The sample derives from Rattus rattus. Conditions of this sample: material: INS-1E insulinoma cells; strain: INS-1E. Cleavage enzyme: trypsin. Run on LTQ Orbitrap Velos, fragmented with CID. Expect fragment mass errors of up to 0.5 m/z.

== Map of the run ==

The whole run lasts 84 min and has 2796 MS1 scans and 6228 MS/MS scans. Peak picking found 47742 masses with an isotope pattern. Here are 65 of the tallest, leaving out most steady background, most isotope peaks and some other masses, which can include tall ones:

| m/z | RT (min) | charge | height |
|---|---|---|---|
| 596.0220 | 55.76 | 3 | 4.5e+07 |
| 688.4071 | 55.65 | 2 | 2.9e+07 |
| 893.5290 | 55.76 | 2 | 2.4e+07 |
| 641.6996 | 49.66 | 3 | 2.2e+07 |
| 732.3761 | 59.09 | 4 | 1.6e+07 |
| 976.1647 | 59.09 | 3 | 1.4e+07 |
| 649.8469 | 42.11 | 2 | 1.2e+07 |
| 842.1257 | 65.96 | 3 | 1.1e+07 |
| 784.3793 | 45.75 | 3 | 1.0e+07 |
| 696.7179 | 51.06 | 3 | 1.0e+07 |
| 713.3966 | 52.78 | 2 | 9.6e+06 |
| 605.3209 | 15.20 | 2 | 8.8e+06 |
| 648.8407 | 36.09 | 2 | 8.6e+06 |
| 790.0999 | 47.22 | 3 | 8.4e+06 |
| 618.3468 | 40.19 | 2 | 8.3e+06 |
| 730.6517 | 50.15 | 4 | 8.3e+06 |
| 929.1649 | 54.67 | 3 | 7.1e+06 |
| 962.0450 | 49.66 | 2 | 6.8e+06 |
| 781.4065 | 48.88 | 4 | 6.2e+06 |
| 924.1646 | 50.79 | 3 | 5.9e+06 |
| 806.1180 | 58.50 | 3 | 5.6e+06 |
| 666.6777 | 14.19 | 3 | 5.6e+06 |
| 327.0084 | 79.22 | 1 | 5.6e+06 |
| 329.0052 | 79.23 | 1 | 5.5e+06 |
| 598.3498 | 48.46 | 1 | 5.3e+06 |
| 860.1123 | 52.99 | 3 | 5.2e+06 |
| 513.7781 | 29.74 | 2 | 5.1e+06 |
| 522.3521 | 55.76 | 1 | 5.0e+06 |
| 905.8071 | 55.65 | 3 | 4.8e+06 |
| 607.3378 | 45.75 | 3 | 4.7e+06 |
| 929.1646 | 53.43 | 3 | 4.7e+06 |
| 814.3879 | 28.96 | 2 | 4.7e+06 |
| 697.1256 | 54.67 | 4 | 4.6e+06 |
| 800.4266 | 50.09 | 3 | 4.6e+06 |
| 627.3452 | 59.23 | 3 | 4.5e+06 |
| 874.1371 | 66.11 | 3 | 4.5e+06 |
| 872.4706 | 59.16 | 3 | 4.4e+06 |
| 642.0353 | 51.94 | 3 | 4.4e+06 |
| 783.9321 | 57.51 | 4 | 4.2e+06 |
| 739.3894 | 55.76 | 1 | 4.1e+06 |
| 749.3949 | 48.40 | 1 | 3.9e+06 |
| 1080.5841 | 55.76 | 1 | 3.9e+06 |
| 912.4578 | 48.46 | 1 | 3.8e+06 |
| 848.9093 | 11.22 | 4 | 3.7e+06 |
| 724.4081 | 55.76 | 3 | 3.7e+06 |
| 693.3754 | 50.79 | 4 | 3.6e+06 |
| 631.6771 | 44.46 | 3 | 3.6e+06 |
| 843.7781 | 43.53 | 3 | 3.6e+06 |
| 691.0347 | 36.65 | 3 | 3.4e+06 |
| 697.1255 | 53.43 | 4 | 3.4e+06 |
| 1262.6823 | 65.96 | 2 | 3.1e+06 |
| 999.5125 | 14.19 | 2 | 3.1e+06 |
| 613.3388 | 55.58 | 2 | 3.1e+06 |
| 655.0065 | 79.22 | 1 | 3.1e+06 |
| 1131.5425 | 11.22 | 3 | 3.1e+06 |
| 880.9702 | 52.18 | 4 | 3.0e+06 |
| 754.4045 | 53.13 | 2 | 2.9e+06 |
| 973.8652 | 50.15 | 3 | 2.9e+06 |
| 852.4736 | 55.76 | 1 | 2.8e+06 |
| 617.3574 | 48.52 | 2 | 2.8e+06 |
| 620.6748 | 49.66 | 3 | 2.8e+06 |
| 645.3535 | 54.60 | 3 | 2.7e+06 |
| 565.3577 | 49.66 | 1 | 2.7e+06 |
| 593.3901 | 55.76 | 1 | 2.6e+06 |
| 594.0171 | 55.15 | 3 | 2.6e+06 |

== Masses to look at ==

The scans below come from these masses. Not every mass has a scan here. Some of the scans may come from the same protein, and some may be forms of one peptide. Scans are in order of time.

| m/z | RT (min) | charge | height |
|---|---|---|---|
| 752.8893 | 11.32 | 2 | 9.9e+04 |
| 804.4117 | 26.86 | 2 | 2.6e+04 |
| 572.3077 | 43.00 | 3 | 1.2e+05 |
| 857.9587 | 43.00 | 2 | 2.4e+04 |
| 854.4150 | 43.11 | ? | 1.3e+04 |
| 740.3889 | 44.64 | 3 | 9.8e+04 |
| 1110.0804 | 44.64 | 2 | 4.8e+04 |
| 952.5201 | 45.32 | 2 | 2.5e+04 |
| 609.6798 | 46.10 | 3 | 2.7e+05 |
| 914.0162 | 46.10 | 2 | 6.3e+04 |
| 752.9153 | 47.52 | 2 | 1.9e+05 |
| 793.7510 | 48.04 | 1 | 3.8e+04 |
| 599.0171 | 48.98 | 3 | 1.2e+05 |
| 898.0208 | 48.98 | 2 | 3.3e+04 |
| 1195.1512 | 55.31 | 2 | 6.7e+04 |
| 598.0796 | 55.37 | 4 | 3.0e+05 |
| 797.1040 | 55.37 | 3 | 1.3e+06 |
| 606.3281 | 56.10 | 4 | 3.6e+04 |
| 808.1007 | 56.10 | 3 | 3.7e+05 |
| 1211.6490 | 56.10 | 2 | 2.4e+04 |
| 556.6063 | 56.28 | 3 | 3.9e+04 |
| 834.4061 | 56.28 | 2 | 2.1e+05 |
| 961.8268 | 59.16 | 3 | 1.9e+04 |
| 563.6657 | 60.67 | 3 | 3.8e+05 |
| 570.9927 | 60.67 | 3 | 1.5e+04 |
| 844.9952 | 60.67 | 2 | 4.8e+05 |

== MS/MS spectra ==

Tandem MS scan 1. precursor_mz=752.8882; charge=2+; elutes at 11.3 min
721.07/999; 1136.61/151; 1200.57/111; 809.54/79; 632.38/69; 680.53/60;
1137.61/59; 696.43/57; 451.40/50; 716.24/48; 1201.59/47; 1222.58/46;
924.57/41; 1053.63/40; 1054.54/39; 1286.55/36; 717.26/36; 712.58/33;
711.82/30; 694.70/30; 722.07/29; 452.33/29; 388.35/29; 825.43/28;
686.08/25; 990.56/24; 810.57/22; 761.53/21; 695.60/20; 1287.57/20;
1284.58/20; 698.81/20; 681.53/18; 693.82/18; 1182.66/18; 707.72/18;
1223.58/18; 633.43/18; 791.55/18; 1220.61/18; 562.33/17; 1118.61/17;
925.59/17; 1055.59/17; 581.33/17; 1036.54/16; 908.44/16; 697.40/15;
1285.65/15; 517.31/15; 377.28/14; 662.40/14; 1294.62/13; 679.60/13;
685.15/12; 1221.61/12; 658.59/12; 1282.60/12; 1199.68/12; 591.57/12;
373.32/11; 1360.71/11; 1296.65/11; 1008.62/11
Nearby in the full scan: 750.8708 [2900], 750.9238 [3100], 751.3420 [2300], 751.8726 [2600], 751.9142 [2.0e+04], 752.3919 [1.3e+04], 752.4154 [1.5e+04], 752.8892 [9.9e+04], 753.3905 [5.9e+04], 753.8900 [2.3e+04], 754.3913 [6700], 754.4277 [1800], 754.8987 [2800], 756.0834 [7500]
Assignments: y1 at 451.40, y3 at 680.53, y4 at 809.54, y5 at 924.57, y6 at 1053.63, b1 at 452.33, b3 at 696.43, b4 at 825.43, b6 at 1054.54, y3 M+1 at 681.53, b3 M+1 at 697.40, y4 M+1 at 810.57, y5 M+1 at 925.59, b6 M+1 at 1055.59
Leading candidate: (+304.21)-M(+15.99)EDETQK(+304.21)
Confidence: very likely, 90%
Lower-ranked matches: none

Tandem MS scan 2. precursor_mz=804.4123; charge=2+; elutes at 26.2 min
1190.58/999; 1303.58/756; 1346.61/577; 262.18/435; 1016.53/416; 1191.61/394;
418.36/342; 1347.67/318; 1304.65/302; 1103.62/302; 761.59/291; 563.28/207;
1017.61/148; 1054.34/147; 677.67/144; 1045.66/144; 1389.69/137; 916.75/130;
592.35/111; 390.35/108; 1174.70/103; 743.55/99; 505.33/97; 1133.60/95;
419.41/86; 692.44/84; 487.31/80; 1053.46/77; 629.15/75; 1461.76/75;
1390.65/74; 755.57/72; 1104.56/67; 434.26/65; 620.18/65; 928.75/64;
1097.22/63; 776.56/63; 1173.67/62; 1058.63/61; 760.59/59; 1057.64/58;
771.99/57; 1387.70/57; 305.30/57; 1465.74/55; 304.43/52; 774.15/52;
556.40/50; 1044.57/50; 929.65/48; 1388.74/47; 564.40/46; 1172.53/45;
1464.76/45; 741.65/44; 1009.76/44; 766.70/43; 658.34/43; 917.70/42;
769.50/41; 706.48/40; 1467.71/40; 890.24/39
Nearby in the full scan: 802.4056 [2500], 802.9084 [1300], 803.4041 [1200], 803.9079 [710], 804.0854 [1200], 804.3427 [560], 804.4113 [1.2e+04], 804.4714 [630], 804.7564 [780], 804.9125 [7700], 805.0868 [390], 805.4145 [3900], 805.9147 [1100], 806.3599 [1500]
Assignments: y2 at 262.18, y4 at 434.26, y5 at 563.28, y6 at 692.44, y9 at 1016.53, y10 at 1103.62, y11 at 1190.58, b1 at 418.36, b2 at 505.33, b3 at 592.35, b6 at 916.75, b7 at 1045.66, b8 at 1174.70, b10 at 1346.61, y11-H2O at 1172.53, b2-H2O at 487.31, a1 at 390.35, b1 M+1 at 419.41, b6 M+1 at 917.70, y9 M+1 at 1017.61, y10 M+1 at 1104.56, y11 M+1 at 1191.61, b10 M+1 at 1347.67
Leading candidate: (+304.21)-ISSPQVEEGDSR
Confidence: near certain, 99%
Lower-ranked matches: none

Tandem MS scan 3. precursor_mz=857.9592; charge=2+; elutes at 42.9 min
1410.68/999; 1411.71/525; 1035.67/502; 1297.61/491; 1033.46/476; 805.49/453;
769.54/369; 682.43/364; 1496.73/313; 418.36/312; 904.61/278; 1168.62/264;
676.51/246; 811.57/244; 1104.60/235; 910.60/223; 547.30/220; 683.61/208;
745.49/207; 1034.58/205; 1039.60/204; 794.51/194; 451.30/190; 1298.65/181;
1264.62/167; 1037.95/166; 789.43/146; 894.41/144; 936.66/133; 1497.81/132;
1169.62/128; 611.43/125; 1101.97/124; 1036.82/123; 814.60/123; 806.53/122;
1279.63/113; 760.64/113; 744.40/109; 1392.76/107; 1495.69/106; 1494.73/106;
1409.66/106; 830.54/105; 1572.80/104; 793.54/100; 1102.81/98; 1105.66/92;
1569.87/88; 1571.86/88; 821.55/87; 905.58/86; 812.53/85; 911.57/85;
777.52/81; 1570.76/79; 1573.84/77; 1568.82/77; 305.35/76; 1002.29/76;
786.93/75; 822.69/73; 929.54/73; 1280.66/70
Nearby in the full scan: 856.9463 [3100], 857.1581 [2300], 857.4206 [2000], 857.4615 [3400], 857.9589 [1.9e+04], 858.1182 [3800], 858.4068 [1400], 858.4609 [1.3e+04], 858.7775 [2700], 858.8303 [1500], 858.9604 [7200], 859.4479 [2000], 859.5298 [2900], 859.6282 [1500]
Assignments: y1 at 451.30, y2 at 611.43, y3 at 682.43, y4 at 811.57, y5 at 910.60, y6 at 1039.60, y7 at 1168.62, y8 at 1297.61, b1 at 418.36, b2 at 547.30, b3 at 676.51, b4 at 805.49, b5 at 904.61, b6 at 1033.46, b7 at 1104.60, b8 at 1264.62, y8-H2O at 1279.63, y3 M+1 at 683.61, b4 M+1 at 806.53, y4 M+1 at 812.53, b5 M+1 at 905.58, y5 M+1 at 911.57, b6 M+1 at 1034.58, b7 M+1 at 1105.66, y7 M+1 at 1169.62, y8 M+1 at 1298.65
Leading candidate: (+304.21)-IEEEVEAC(+57.02)K(+304.21)
Confidence: near certain, 99%
Lower-ranked matches: none

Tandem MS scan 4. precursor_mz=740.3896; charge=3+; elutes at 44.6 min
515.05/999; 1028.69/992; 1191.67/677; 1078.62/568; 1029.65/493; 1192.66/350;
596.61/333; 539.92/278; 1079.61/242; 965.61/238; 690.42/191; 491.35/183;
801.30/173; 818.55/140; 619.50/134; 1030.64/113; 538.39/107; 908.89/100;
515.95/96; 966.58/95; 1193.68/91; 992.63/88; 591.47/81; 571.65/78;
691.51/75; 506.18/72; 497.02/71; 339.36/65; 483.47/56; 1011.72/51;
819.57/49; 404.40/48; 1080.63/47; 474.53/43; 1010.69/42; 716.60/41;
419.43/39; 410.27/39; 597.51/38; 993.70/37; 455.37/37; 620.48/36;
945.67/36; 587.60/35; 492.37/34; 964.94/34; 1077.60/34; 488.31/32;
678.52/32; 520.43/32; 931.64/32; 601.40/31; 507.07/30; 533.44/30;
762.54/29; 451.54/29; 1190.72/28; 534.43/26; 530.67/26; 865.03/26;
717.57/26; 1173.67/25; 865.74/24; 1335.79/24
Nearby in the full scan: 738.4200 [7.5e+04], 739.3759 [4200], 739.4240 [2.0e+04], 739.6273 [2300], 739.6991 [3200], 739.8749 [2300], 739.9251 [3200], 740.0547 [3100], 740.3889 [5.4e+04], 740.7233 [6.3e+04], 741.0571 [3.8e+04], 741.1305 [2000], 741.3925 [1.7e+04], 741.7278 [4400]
Assignments: y3 at 404.40, y4 at 491.35, y5 at 619.50, y6 at 690.42, y7 at 818.55, y8 at 931.64, y9 at 1028.69, y9++ at 515.05, y10++ at 571.65, b1 at 419.43, b2 at 520.43, b3 at 591.47, b4 at 678.52, b7 at 965.61, b8 at 1078.62, b8++ at 539.92, b9 at 1191.67, b9++ at 596.61, b13++ at 801.30, b14++ at 865.03, b15++ at 908.89, y5-H2O at 601.40, y9-H2O at 1010.69, y14-H2O++ at 762.54, y5 M+1 at 620.48, y6 M+1 at 691.51, y7 M+1 at 819.57, b7 M+1 at 966.58, y9 M+1 at 1029.65, b8 M+1 at 1079.61, b9 M+1 at 1192.66
Leading candidate: (+304.21)-NTASDGDLIPLQAQSTQR
Confidence: near certain, 99%
Lower-ranked matches: none

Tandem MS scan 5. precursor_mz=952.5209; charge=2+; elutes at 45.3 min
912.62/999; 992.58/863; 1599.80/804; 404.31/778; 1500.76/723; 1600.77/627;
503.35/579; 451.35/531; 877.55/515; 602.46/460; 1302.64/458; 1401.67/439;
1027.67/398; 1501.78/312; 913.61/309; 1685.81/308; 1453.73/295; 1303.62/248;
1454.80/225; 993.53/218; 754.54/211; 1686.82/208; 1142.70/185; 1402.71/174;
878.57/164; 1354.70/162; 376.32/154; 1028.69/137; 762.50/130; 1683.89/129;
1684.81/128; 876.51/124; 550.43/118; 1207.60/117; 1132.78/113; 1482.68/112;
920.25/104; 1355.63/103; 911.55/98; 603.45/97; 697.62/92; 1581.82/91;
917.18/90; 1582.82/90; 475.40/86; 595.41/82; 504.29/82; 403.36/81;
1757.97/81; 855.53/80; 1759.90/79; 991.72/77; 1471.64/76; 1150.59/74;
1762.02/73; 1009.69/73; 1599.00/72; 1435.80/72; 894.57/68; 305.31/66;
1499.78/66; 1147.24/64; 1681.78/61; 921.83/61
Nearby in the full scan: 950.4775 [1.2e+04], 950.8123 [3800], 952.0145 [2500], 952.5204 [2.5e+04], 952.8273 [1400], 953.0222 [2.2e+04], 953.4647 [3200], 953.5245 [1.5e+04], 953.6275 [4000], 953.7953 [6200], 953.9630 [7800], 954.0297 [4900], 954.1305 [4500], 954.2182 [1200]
Assignments: y1 at 451.35, y2 at 550.43, y3 at 697.62, y4 at 754.54, y5 at 855.53, y6 at 912.62, y7 at 1027.67, y8 at 1142.70, y9 at 1302.64, y10 at 1401.67, y11 at 1500.76, b1 at 404.31, b2 at 503.35, b3 at 602.46, b4 at 762.50, b5 at 877.55, b6 at 992.58, b8 at 1150.59, b9 at 1207.60, b10 at 1354.70, b11 at 1453.73, y6-H2O at 894.57, y7-H2O at 1009.69, b11-H2O at 1435.80, a1 at 376.32, a2 at 475.40, b2 M+1 at 504.29, b3 M+1 at 603.45, b5 M+1 at 878.57, y6 M+1 at 913.61, b6 M+1 at 993.53, y7 M+1 at 1028.69, y9 M+1 at 1303.62, b10 M+1 at 1355.63, y10 M+1 at 1402.71, b11 M+1 at 1454.80, y11 M+1 at 1501.78
Leading candidate: (+304.21)-VVVC(+57.02)DN(+0.98)GTGFVK(+304.21)
Confidence: near certain, 99%
Lower-ranked matches: none

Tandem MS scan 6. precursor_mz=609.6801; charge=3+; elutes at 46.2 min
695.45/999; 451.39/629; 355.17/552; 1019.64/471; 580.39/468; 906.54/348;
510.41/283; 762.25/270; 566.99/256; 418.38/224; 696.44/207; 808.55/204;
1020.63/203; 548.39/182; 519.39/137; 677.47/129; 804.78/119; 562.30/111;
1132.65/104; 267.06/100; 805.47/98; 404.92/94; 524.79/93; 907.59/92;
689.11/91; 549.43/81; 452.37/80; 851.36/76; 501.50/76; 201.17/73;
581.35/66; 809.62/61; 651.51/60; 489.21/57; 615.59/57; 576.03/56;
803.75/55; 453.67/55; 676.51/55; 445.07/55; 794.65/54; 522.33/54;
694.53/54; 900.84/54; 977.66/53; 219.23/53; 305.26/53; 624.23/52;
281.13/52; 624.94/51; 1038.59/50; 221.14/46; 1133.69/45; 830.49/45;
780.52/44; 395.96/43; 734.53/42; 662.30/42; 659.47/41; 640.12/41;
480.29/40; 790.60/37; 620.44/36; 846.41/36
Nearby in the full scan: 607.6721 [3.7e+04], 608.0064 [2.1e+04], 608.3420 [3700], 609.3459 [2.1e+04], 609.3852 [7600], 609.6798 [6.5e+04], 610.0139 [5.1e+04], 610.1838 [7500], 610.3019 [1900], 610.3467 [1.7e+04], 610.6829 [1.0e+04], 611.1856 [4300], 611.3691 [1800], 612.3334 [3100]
Assignments: y1 at 451.39, y2 at 580.39, y3 at 695.45, y4 at 808.55, y4++ at 404.92, b1 at 418.38, b2 at 519.39, b3 at 620.44, b4 at 734.53, b6 at 906.54, b7 at 1019.64, b8 at 1132.65, b8++ at 566.99, b10++ at 689.11, y3-H2O at 677.47, y4-H2O at 790.60, y1 M+1 at 452.37, y2 M+1 at 581.35, y3 M+1 at 696.44, y4 M+1 at 809.62, b6 M+1 at 907.59, b7 M+1 at 1020.63, b8 M+1 at 1133.69
Leading candidate: (+304.21)-LTTNGDLLDEK(+304.21)
Confidence: near certain, 99%
Lower-ranked matches: none

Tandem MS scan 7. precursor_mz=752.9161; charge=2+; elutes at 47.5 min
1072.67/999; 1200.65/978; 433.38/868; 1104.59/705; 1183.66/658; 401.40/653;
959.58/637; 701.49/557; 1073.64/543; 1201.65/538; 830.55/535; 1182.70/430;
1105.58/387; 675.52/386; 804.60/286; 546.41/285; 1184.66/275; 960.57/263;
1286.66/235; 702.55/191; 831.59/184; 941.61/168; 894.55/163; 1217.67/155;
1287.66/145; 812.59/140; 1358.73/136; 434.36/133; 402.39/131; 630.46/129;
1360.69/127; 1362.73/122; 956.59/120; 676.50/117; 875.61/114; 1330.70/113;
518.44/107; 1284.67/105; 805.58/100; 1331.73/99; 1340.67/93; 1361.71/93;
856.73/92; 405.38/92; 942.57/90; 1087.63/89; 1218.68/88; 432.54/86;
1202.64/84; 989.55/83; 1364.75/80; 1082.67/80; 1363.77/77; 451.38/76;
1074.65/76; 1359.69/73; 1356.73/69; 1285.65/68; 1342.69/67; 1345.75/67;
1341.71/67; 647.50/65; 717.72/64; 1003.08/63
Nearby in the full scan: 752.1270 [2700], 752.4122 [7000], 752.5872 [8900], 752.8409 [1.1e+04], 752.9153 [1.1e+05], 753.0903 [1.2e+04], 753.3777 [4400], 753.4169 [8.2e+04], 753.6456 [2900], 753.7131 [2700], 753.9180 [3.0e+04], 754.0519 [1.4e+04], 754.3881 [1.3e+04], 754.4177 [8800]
Assignments: y3 at 401.40, y5 at 630.46, y6 at 701.49, y7 at 830.55, y8 at 959.58, y9 at 1072.67, b1 at 433.38, b2 at 546.41, b3 at 675.52, b4 at 804.60, b5 at 875.61, b6 at 989.55, b7 at 1104.59, b8 at 1217.67, b9 at 1330.70, y8-H2O at 941.61, b7-NH3 at 1087.63, a1 at 405.38, a2 at 518.44, a3 at 647.50, y3 M+1 at 402.39, b1 M+1 at 434.36, b3 M+1 at 676.50, y6 M+1 at 702.55, b4 M+1 at 805.58, y7 M+1 at 831.59, y8 M+1 at 960.57, y9 M+1 at 1073.64, b7 M+1 at 1105.58, b8 M+1 at 1218.68, b9 M+1 at 1331.73
Leading candidate: (+304.21)-QLEEANDLLR
Confidence: near certain, 99%
Lower-ranked matches: none

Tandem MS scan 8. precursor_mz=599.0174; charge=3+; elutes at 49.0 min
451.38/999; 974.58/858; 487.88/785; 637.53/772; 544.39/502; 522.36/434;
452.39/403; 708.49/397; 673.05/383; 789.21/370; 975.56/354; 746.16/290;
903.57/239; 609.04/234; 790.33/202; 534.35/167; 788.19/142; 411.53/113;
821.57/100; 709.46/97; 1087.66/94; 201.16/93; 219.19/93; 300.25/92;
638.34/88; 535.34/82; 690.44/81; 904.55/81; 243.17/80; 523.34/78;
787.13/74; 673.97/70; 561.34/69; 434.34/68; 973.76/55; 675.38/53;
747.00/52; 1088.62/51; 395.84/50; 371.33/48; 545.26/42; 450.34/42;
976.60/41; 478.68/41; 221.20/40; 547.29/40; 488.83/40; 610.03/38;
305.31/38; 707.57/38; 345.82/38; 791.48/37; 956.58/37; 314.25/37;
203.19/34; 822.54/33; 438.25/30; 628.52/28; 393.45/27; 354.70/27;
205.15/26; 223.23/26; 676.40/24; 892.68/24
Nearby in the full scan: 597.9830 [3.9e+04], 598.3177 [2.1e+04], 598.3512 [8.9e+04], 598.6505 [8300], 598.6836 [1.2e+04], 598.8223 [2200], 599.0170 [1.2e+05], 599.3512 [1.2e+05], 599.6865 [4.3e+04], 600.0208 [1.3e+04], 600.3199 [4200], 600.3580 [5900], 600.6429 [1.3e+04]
Assignments: y1 at 451.38, y2 at 522.36, y4 at 708.49, y5 at 821.57, y5++ at 411.53, y6 at 892.68, b2 at 547.29, b3 at 675.38, b5 at 903.57, b6 at 974.58, b6++ at 487.88, b7 at 1087.66, b7++ at 544.39, b8++ at 609.04, b9++ at 637.53, b10++ at 673.05, y4-H2O at 690.44, b6-H2O at 956.58, b9-H2O++ at 628.52, y2 M+1 at 523.34, b3 M+1 at 676.40, y4 M+1 at 709.46, y5 M+1 at 822.54, b5 M+1 at 904.55, b6 M+1 at 975.56, b7 M+1 at 1088.62
Leading candidate: (+304.21)-ELQDLALQ(+0.98)GAK(+304.21)
Confidence: near certain, 99%
Lower-ranked matches: none

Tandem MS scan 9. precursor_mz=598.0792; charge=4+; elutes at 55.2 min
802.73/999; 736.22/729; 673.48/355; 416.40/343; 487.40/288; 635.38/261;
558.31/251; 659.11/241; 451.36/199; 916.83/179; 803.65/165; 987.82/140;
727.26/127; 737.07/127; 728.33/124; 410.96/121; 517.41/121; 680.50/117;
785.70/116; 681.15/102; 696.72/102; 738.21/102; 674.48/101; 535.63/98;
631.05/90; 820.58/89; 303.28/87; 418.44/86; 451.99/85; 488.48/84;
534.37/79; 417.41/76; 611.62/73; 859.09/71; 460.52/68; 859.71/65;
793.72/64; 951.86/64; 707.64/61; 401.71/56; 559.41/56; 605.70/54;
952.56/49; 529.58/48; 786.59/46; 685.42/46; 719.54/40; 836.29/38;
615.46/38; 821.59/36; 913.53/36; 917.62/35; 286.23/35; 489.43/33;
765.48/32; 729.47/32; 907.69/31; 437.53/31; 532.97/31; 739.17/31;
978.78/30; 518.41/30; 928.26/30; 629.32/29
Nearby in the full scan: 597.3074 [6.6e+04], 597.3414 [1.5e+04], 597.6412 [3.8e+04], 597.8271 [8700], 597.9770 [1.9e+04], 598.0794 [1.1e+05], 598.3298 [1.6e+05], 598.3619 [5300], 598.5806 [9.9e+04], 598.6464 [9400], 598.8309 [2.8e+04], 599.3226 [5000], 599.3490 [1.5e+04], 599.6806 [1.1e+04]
Assignments: y2 at 303.28, y3 at 416.40, y4 at 487.40, y5 at 558.31, y6 at 673.48, y12++ at 707.64, y13++ at 736.22, y14++ at 785.70, b1 at 418.44, b2 at 517.41, b4 at 719.54, b5 at 820.58, b5++ at 410.96, b9++ at 631.05, b10++ at 680.50, b12++ at 802.73, b13++ at 859.09, b14++ at 916.83, b16++ at 987.82, y2-NH3 at 286.23, y3 M+1 at 417.41, y4 M+1 at 488.48, b2 M+1 at 518.41, y5 M+1 at 559.41, y6 M+1 at 674.48, b5 M+1 at 821.59
Leading candidate: (+304.21)-LVSDTVGQRVDEIDAAIQR
Confidence: near certain, 99%
Lower-ranked matches: none

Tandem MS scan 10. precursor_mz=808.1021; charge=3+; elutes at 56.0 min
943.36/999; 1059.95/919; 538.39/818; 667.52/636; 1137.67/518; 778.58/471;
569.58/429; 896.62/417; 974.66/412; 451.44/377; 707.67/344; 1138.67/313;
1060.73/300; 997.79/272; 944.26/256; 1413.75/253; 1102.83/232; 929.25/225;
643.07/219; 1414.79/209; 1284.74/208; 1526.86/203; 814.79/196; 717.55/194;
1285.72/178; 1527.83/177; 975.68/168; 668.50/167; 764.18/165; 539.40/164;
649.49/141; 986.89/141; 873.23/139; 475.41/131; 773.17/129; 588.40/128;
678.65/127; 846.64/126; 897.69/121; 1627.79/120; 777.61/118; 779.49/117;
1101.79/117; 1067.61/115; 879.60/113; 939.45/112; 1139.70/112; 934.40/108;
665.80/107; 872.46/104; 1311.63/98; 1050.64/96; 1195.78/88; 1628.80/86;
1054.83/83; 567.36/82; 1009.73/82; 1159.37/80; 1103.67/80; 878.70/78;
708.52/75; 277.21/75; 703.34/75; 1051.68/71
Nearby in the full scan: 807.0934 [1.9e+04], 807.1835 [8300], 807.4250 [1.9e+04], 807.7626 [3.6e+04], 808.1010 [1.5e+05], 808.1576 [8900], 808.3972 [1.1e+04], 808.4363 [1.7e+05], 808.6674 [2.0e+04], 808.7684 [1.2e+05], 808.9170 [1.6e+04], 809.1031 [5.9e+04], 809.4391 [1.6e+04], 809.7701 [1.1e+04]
Assignments: y1 at 451.44, y2 at 538.39, y3 at 667.52, y5 at 896.62, y6 at 1009.73, b2 at 475.41, b3 at 588.40, b4 at 717.55, b5 at 846.64, b7 at 1137.67, b7++ at 569.58, b8 at 1284.74, b8++ at 643.07, b9 at 1413.75, b9++ at 707.67, b10 at 1526.86, b10++ at 764.18, b11 at 1627.79, b11++ at 814.79, b12++ at 878.70, b13++ at 943.36, b14++ at 986.89, y3-H2O at 649.49, y5-NH3 at 879.60, y13++ or b6 at 974.66, y2 M+1 at 539.40, y3 M+1 at 668.50, y5 M+1 at 897.69, b9 M+1 at 1414.79, b10 M+1 at 1527.83, b11 M+1 at 1628.80
Leading candidate: (+304.21)-GILEEQYFELTQESK(+304.21)
Confidence: near certain, 99%
Lower-ranked matches: none

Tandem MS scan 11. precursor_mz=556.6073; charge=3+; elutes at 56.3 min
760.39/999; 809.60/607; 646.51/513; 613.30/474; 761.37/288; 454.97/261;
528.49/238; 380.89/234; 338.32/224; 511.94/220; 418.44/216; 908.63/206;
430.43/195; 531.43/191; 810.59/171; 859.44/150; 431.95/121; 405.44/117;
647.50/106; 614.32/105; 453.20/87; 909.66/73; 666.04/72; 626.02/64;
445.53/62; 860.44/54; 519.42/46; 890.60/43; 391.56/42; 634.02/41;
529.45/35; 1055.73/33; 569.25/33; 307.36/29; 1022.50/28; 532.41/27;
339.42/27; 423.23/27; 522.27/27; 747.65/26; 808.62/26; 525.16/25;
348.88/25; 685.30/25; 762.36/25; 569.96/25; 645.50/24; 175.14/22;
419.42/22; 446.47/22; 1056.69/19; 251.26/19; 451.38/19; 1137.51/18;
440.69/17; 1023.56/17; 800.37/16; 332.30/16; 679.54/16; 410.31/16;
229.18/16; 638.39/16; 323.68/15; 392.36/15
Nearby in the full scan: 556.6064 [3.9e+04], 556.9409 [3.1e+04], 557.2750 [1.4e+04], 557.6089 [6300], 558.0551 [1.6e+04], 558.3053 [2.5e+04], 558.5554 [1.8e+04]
Assignments: y1 at 175.14, y2 at 338.32, y3 at 453.20, y4 at 613.30, y4++ at 307.36, y5 at 760.39, y5++ at 380.89, y6 at 859.44, y6++ at 430.43, y7 at 1022.50, y7++ at 511.94, y8 at 1137.51, y8++ at 569.25, y9++ at 626.02, b1 at 418.44, b2 at 531.43, b3 at 646.51, b4 at 809.60, b4++ at 405.44, b5 at 908.63, b5++ at 454.97, b6 at 1055.73, b6++ at 528.49, b8++ at 666.04, b9++ at 747.65, b5-H2O at 890.60, b6-H2O++ at 519.42, b1 M+1 at 419.42, b2 M+1 at 532.41, y4 M+1 at 614.32, b3 M+1 at 647.50, y5 M+1 at 761.37, b4 M+1 at 810.59, y6 M+1 at 860.44, b5 M+1 at 909.66, y7 M+1 at 1023.56, b6 M+1 at 1056.69
Leading candidate: (+304.21)-LLDYVM(+15.99)C(+57.02)DYR
Confidence: near certain, 99%
Lower-ranked matches: none

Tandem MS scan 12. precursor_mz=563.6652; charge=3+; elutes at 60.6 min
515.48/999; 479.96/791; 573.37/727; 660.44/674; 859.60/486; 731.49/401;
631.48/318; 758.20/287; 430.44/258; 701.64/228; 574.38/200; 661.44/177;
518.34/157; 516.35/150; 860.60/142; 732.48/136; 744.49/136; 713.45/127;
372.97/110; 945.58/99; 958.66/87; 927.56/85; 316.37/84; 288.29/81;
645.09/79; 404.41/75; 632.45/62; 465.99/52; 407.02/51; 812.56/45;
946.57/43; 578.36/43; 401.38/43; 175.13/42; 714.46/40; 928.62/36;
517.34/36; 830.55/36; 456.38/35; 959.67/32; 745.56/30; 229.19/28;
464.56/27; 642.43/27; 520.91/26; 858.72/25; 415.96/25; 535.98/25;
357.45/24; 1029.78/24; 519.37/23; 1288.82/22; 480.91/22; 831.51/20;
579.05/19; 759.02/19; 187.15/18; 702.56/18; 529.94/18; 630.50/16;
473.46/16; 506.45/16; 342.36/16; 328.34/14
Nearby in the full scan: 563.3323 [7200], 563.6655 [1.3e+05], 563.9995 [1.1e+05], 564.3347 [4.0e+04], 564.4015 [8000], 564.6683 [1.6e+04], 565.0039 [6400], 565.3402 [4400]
Assignments: y1 at 175.13, y2 at 288.29, y3 at 401.38, y4 at 516.35, y5 at 573.37, y6 at 660.44, y7 at 731.49, y8 at 830.55, y8++ at 415.96, y9 at 945.58, b1 at 404.41, b2 at 518.34, b3 at 631.48, b3++ at 316.37, b4 at 744.49, b4++ at 372.97, b5 at 859.60, b5++ at 430.44, b6 at 958.66, b6++ at 479.96, b7 at 1029.78, b7++ at 515.48, b10 at 1288.82, b10++ at 645.09, b11++ at 701.64, b12++ at 758.20, y6-H2O at 642.43, y7-H2O at 713.45, y7-H2O++ at 357.45, y8-H2O at 812.56, y9-H2O at 927.56, y10-H2O++ at 520.91, y4 M+1 at 517.34, b2 M+1 at 519.37, y5 M+1 at 574.38, b3 M+1 at 632.45, y6 M+1 at 661.44, y7 M+1 at 732.48, b4 M+1 at 745.56, y8 M+1 at 831.51, b5 M+1 at 860.60, y9-H2O M+1 at 928.62, y9 M+1 at 946.57, b6 M+1 at 959.67
Leading candidate: (+304.21)-VNILDVASGDLIR
Confidence: near certain, 99%
Lower-ranked matches: none

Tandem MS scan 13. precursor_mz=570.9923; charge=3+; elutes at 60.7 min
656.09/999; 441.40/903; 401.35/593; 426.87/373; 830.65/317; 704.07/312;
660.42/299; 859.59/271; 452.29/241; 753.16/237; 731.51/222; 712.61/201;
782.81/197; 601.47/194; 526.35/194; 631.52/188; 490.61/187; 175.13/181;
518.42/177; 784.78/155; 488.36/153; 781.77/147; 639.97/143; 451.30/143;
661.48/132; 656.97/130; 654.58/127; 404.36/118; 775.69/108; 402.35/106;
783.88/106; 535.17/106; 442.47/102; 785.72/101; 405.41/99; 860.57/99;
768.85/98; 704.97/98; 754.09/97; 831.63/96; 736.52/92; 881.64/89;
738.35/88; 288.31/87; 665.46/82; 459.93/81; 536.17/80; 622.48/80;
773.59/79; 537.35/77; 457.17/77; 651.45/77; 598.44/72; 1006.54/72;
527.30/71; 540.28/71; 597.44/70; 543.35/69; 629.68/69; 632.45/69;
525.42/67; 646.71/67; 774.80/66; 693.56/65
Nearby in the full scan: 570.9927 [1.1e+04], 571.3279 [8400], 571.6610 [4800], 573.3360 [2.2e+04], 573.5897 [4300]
Against scan 12, this peptide measures about 21.98 Da heavier. Recurring here: that scan's b2, b3, y1, y2, y3, y6, y7 and y8. Moved by the same mass, divided by the ion's charge: scan 12's b5 to 881.64, b5++ to 441.40, b7++ to 526.35, b10++ to 656.09, b11++ to 712.61.
Assignments: y1 at 175.13, y2 at 288.31, y3 at 401.35, y6 at 660.42, y7 at 731.51, y8 at 830.65, y11++ at 597.44, y12++ at 654.58, b1 at 404.36, b2 at 518.42, b3 at 631.52, b5 at 881.64, b5++ at 441.40, b7++ at 526.35, b9++ at 598.44, b10++ at 656.09, b11++ at 712.61, y3 M+1 at 402.35, b3 M+1 at 632.45, y6 M+1 at 661.48, y8 M+1 at 831.63
Leading candidate: (+304.21)-VNILDVASGDLIR with a sodium ion in place of a proton (+21.982 Da); the site is not settled
Confidence: very likely, 90%
Lower-ranked matches: none

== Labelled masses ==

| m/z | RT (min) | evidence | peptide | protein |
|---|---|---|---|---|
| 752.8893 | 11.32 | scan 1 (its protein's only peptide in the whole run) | (+304.21)-M(+15.99)EDETQK(+304.21) | Pitpnb (rests on one peptide) |
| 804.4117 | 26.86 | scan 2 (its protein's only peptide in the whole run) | (+304.21)-ISSPQVEEGDSR | Wee1 (rests on one peptide) |
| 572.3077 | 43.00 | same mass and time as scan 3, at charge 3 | (+304.21)-IEEEVEAC(+57.02)K(+304.21) | Macf1 |
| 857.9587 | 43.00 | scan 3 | (+304.21)-IEEEVEAC(+57.02)K(+304.21) | Macf1 |
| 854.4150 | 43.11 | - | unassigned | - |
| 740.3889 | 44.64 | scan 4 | (+304.21)-NTASDGDLIPLQAQSTQR | Tbl3 |
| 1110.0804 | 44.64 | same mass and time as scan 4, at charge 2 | (+304.21)-NTASDGDLIPLQAQSTQR | Tbl3 |
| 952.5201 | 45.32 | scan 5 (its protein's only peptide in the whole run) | (+304.21)-VVVC(+57.02)DN(+0.98)GTGFVK(+304.21) | Actr2 (rests on one peptide) |
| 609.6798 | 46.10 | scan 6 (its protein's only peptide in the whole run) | (+304.21)-LTTNGDLLDEK(+304.21) | Ghr (rests on one peptide) |
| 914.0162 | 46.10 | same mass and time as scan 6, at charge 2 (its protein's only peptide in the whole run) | (+304.21)-LTTNGDLLDEK(+304.21) | Ghr (rests on one peptide) |
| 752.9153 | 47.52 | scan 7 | (+304.21)-QLEEANDLLR | Rock1 |
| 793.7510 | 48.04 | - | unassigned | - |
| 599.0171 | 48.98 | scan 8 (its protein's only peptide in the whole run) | (+304.21)-ELQDLALQ(+0.98)GAK(+304.21) | Chga (rests on one peptide) |
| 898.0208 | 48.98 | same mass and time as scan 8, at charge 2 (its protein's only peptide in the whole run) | (+304.21)-ELQDLALQ(+0.98)GAK(+304.21) | Chga (rests on one peptide) |
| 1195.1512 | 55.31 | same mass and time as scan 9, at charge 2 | (+304.21)-LVSDTVGQRVDEIDAAIQR | Macf1 |
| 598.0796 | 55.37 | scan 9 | (+304.21)-LVSDTVGQRVDEIDAAIQR | Macf1 |
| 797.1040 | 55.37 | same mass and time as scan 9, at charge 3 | (+304.21)-LVSDTVGQRVDEIDAAIQR | Macf1 |
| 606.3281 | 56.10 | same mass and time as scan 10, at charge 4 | (+304.21)-GILEEQYFELTQESK(+304.21) | Rock1 |
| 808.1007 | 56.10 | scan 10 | (+304.21)-GILEEQYFELTQESK(+304.21) | Rock1 |
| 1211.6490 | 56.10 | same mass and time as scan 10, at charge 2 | (+304.21)-GILEEQYFELTQESK(+304.21) | Rock1 |
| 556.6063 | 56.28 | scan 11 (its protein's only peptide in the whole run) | (+304.21)-LLDYVM(+15.99)C(+57.02)DYR | Trappc11 (rests on one peptide) |
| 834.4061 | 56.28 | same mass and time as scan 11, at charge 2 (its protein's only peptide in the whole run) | (+304.21)-LLDYVM(+15.99)C(+57.02)DYR | Trappc11 (rests on one peptide) |
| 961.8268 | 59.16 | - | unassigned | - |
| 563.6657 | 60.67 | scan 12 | (+304.21)-VNILDVASGDLIR | Tbl3 |
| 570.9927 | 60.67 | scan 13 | (+304.21)-VNILDVASGDLIR with a sodium ion in place of a proton (+21.982 Da); the site is not settled | Tbl3 |
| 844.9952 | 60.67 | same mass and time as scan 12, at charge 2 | (+304.21)-VNILDVASGDLIR | Tbl3 |

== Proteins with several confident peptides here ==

- Scans 3 and 9: 2 peptides of Microtubule-actin cross-linking factor 1 (Macf1, D3ZHV2, Rattus norvegicus). These scans cover residues 1018-1026 and 3696-3714 of its 5430 residues.
- Scans 4, 12 and 13: 2 peptides of Transducin beta-like protein 3 (Tbl3, Q5U2W5, Rattus norvegicus). These scans cover residues 47-59 and 459-476 of its 800 residues.
- Scans 7 and 10: 2 peptides of Rho-associated protein kinase 1 (Rock1, Q63644, Rattus norvegicus). These scans cover residues 546-555 and 907-921 of its 1369 residues.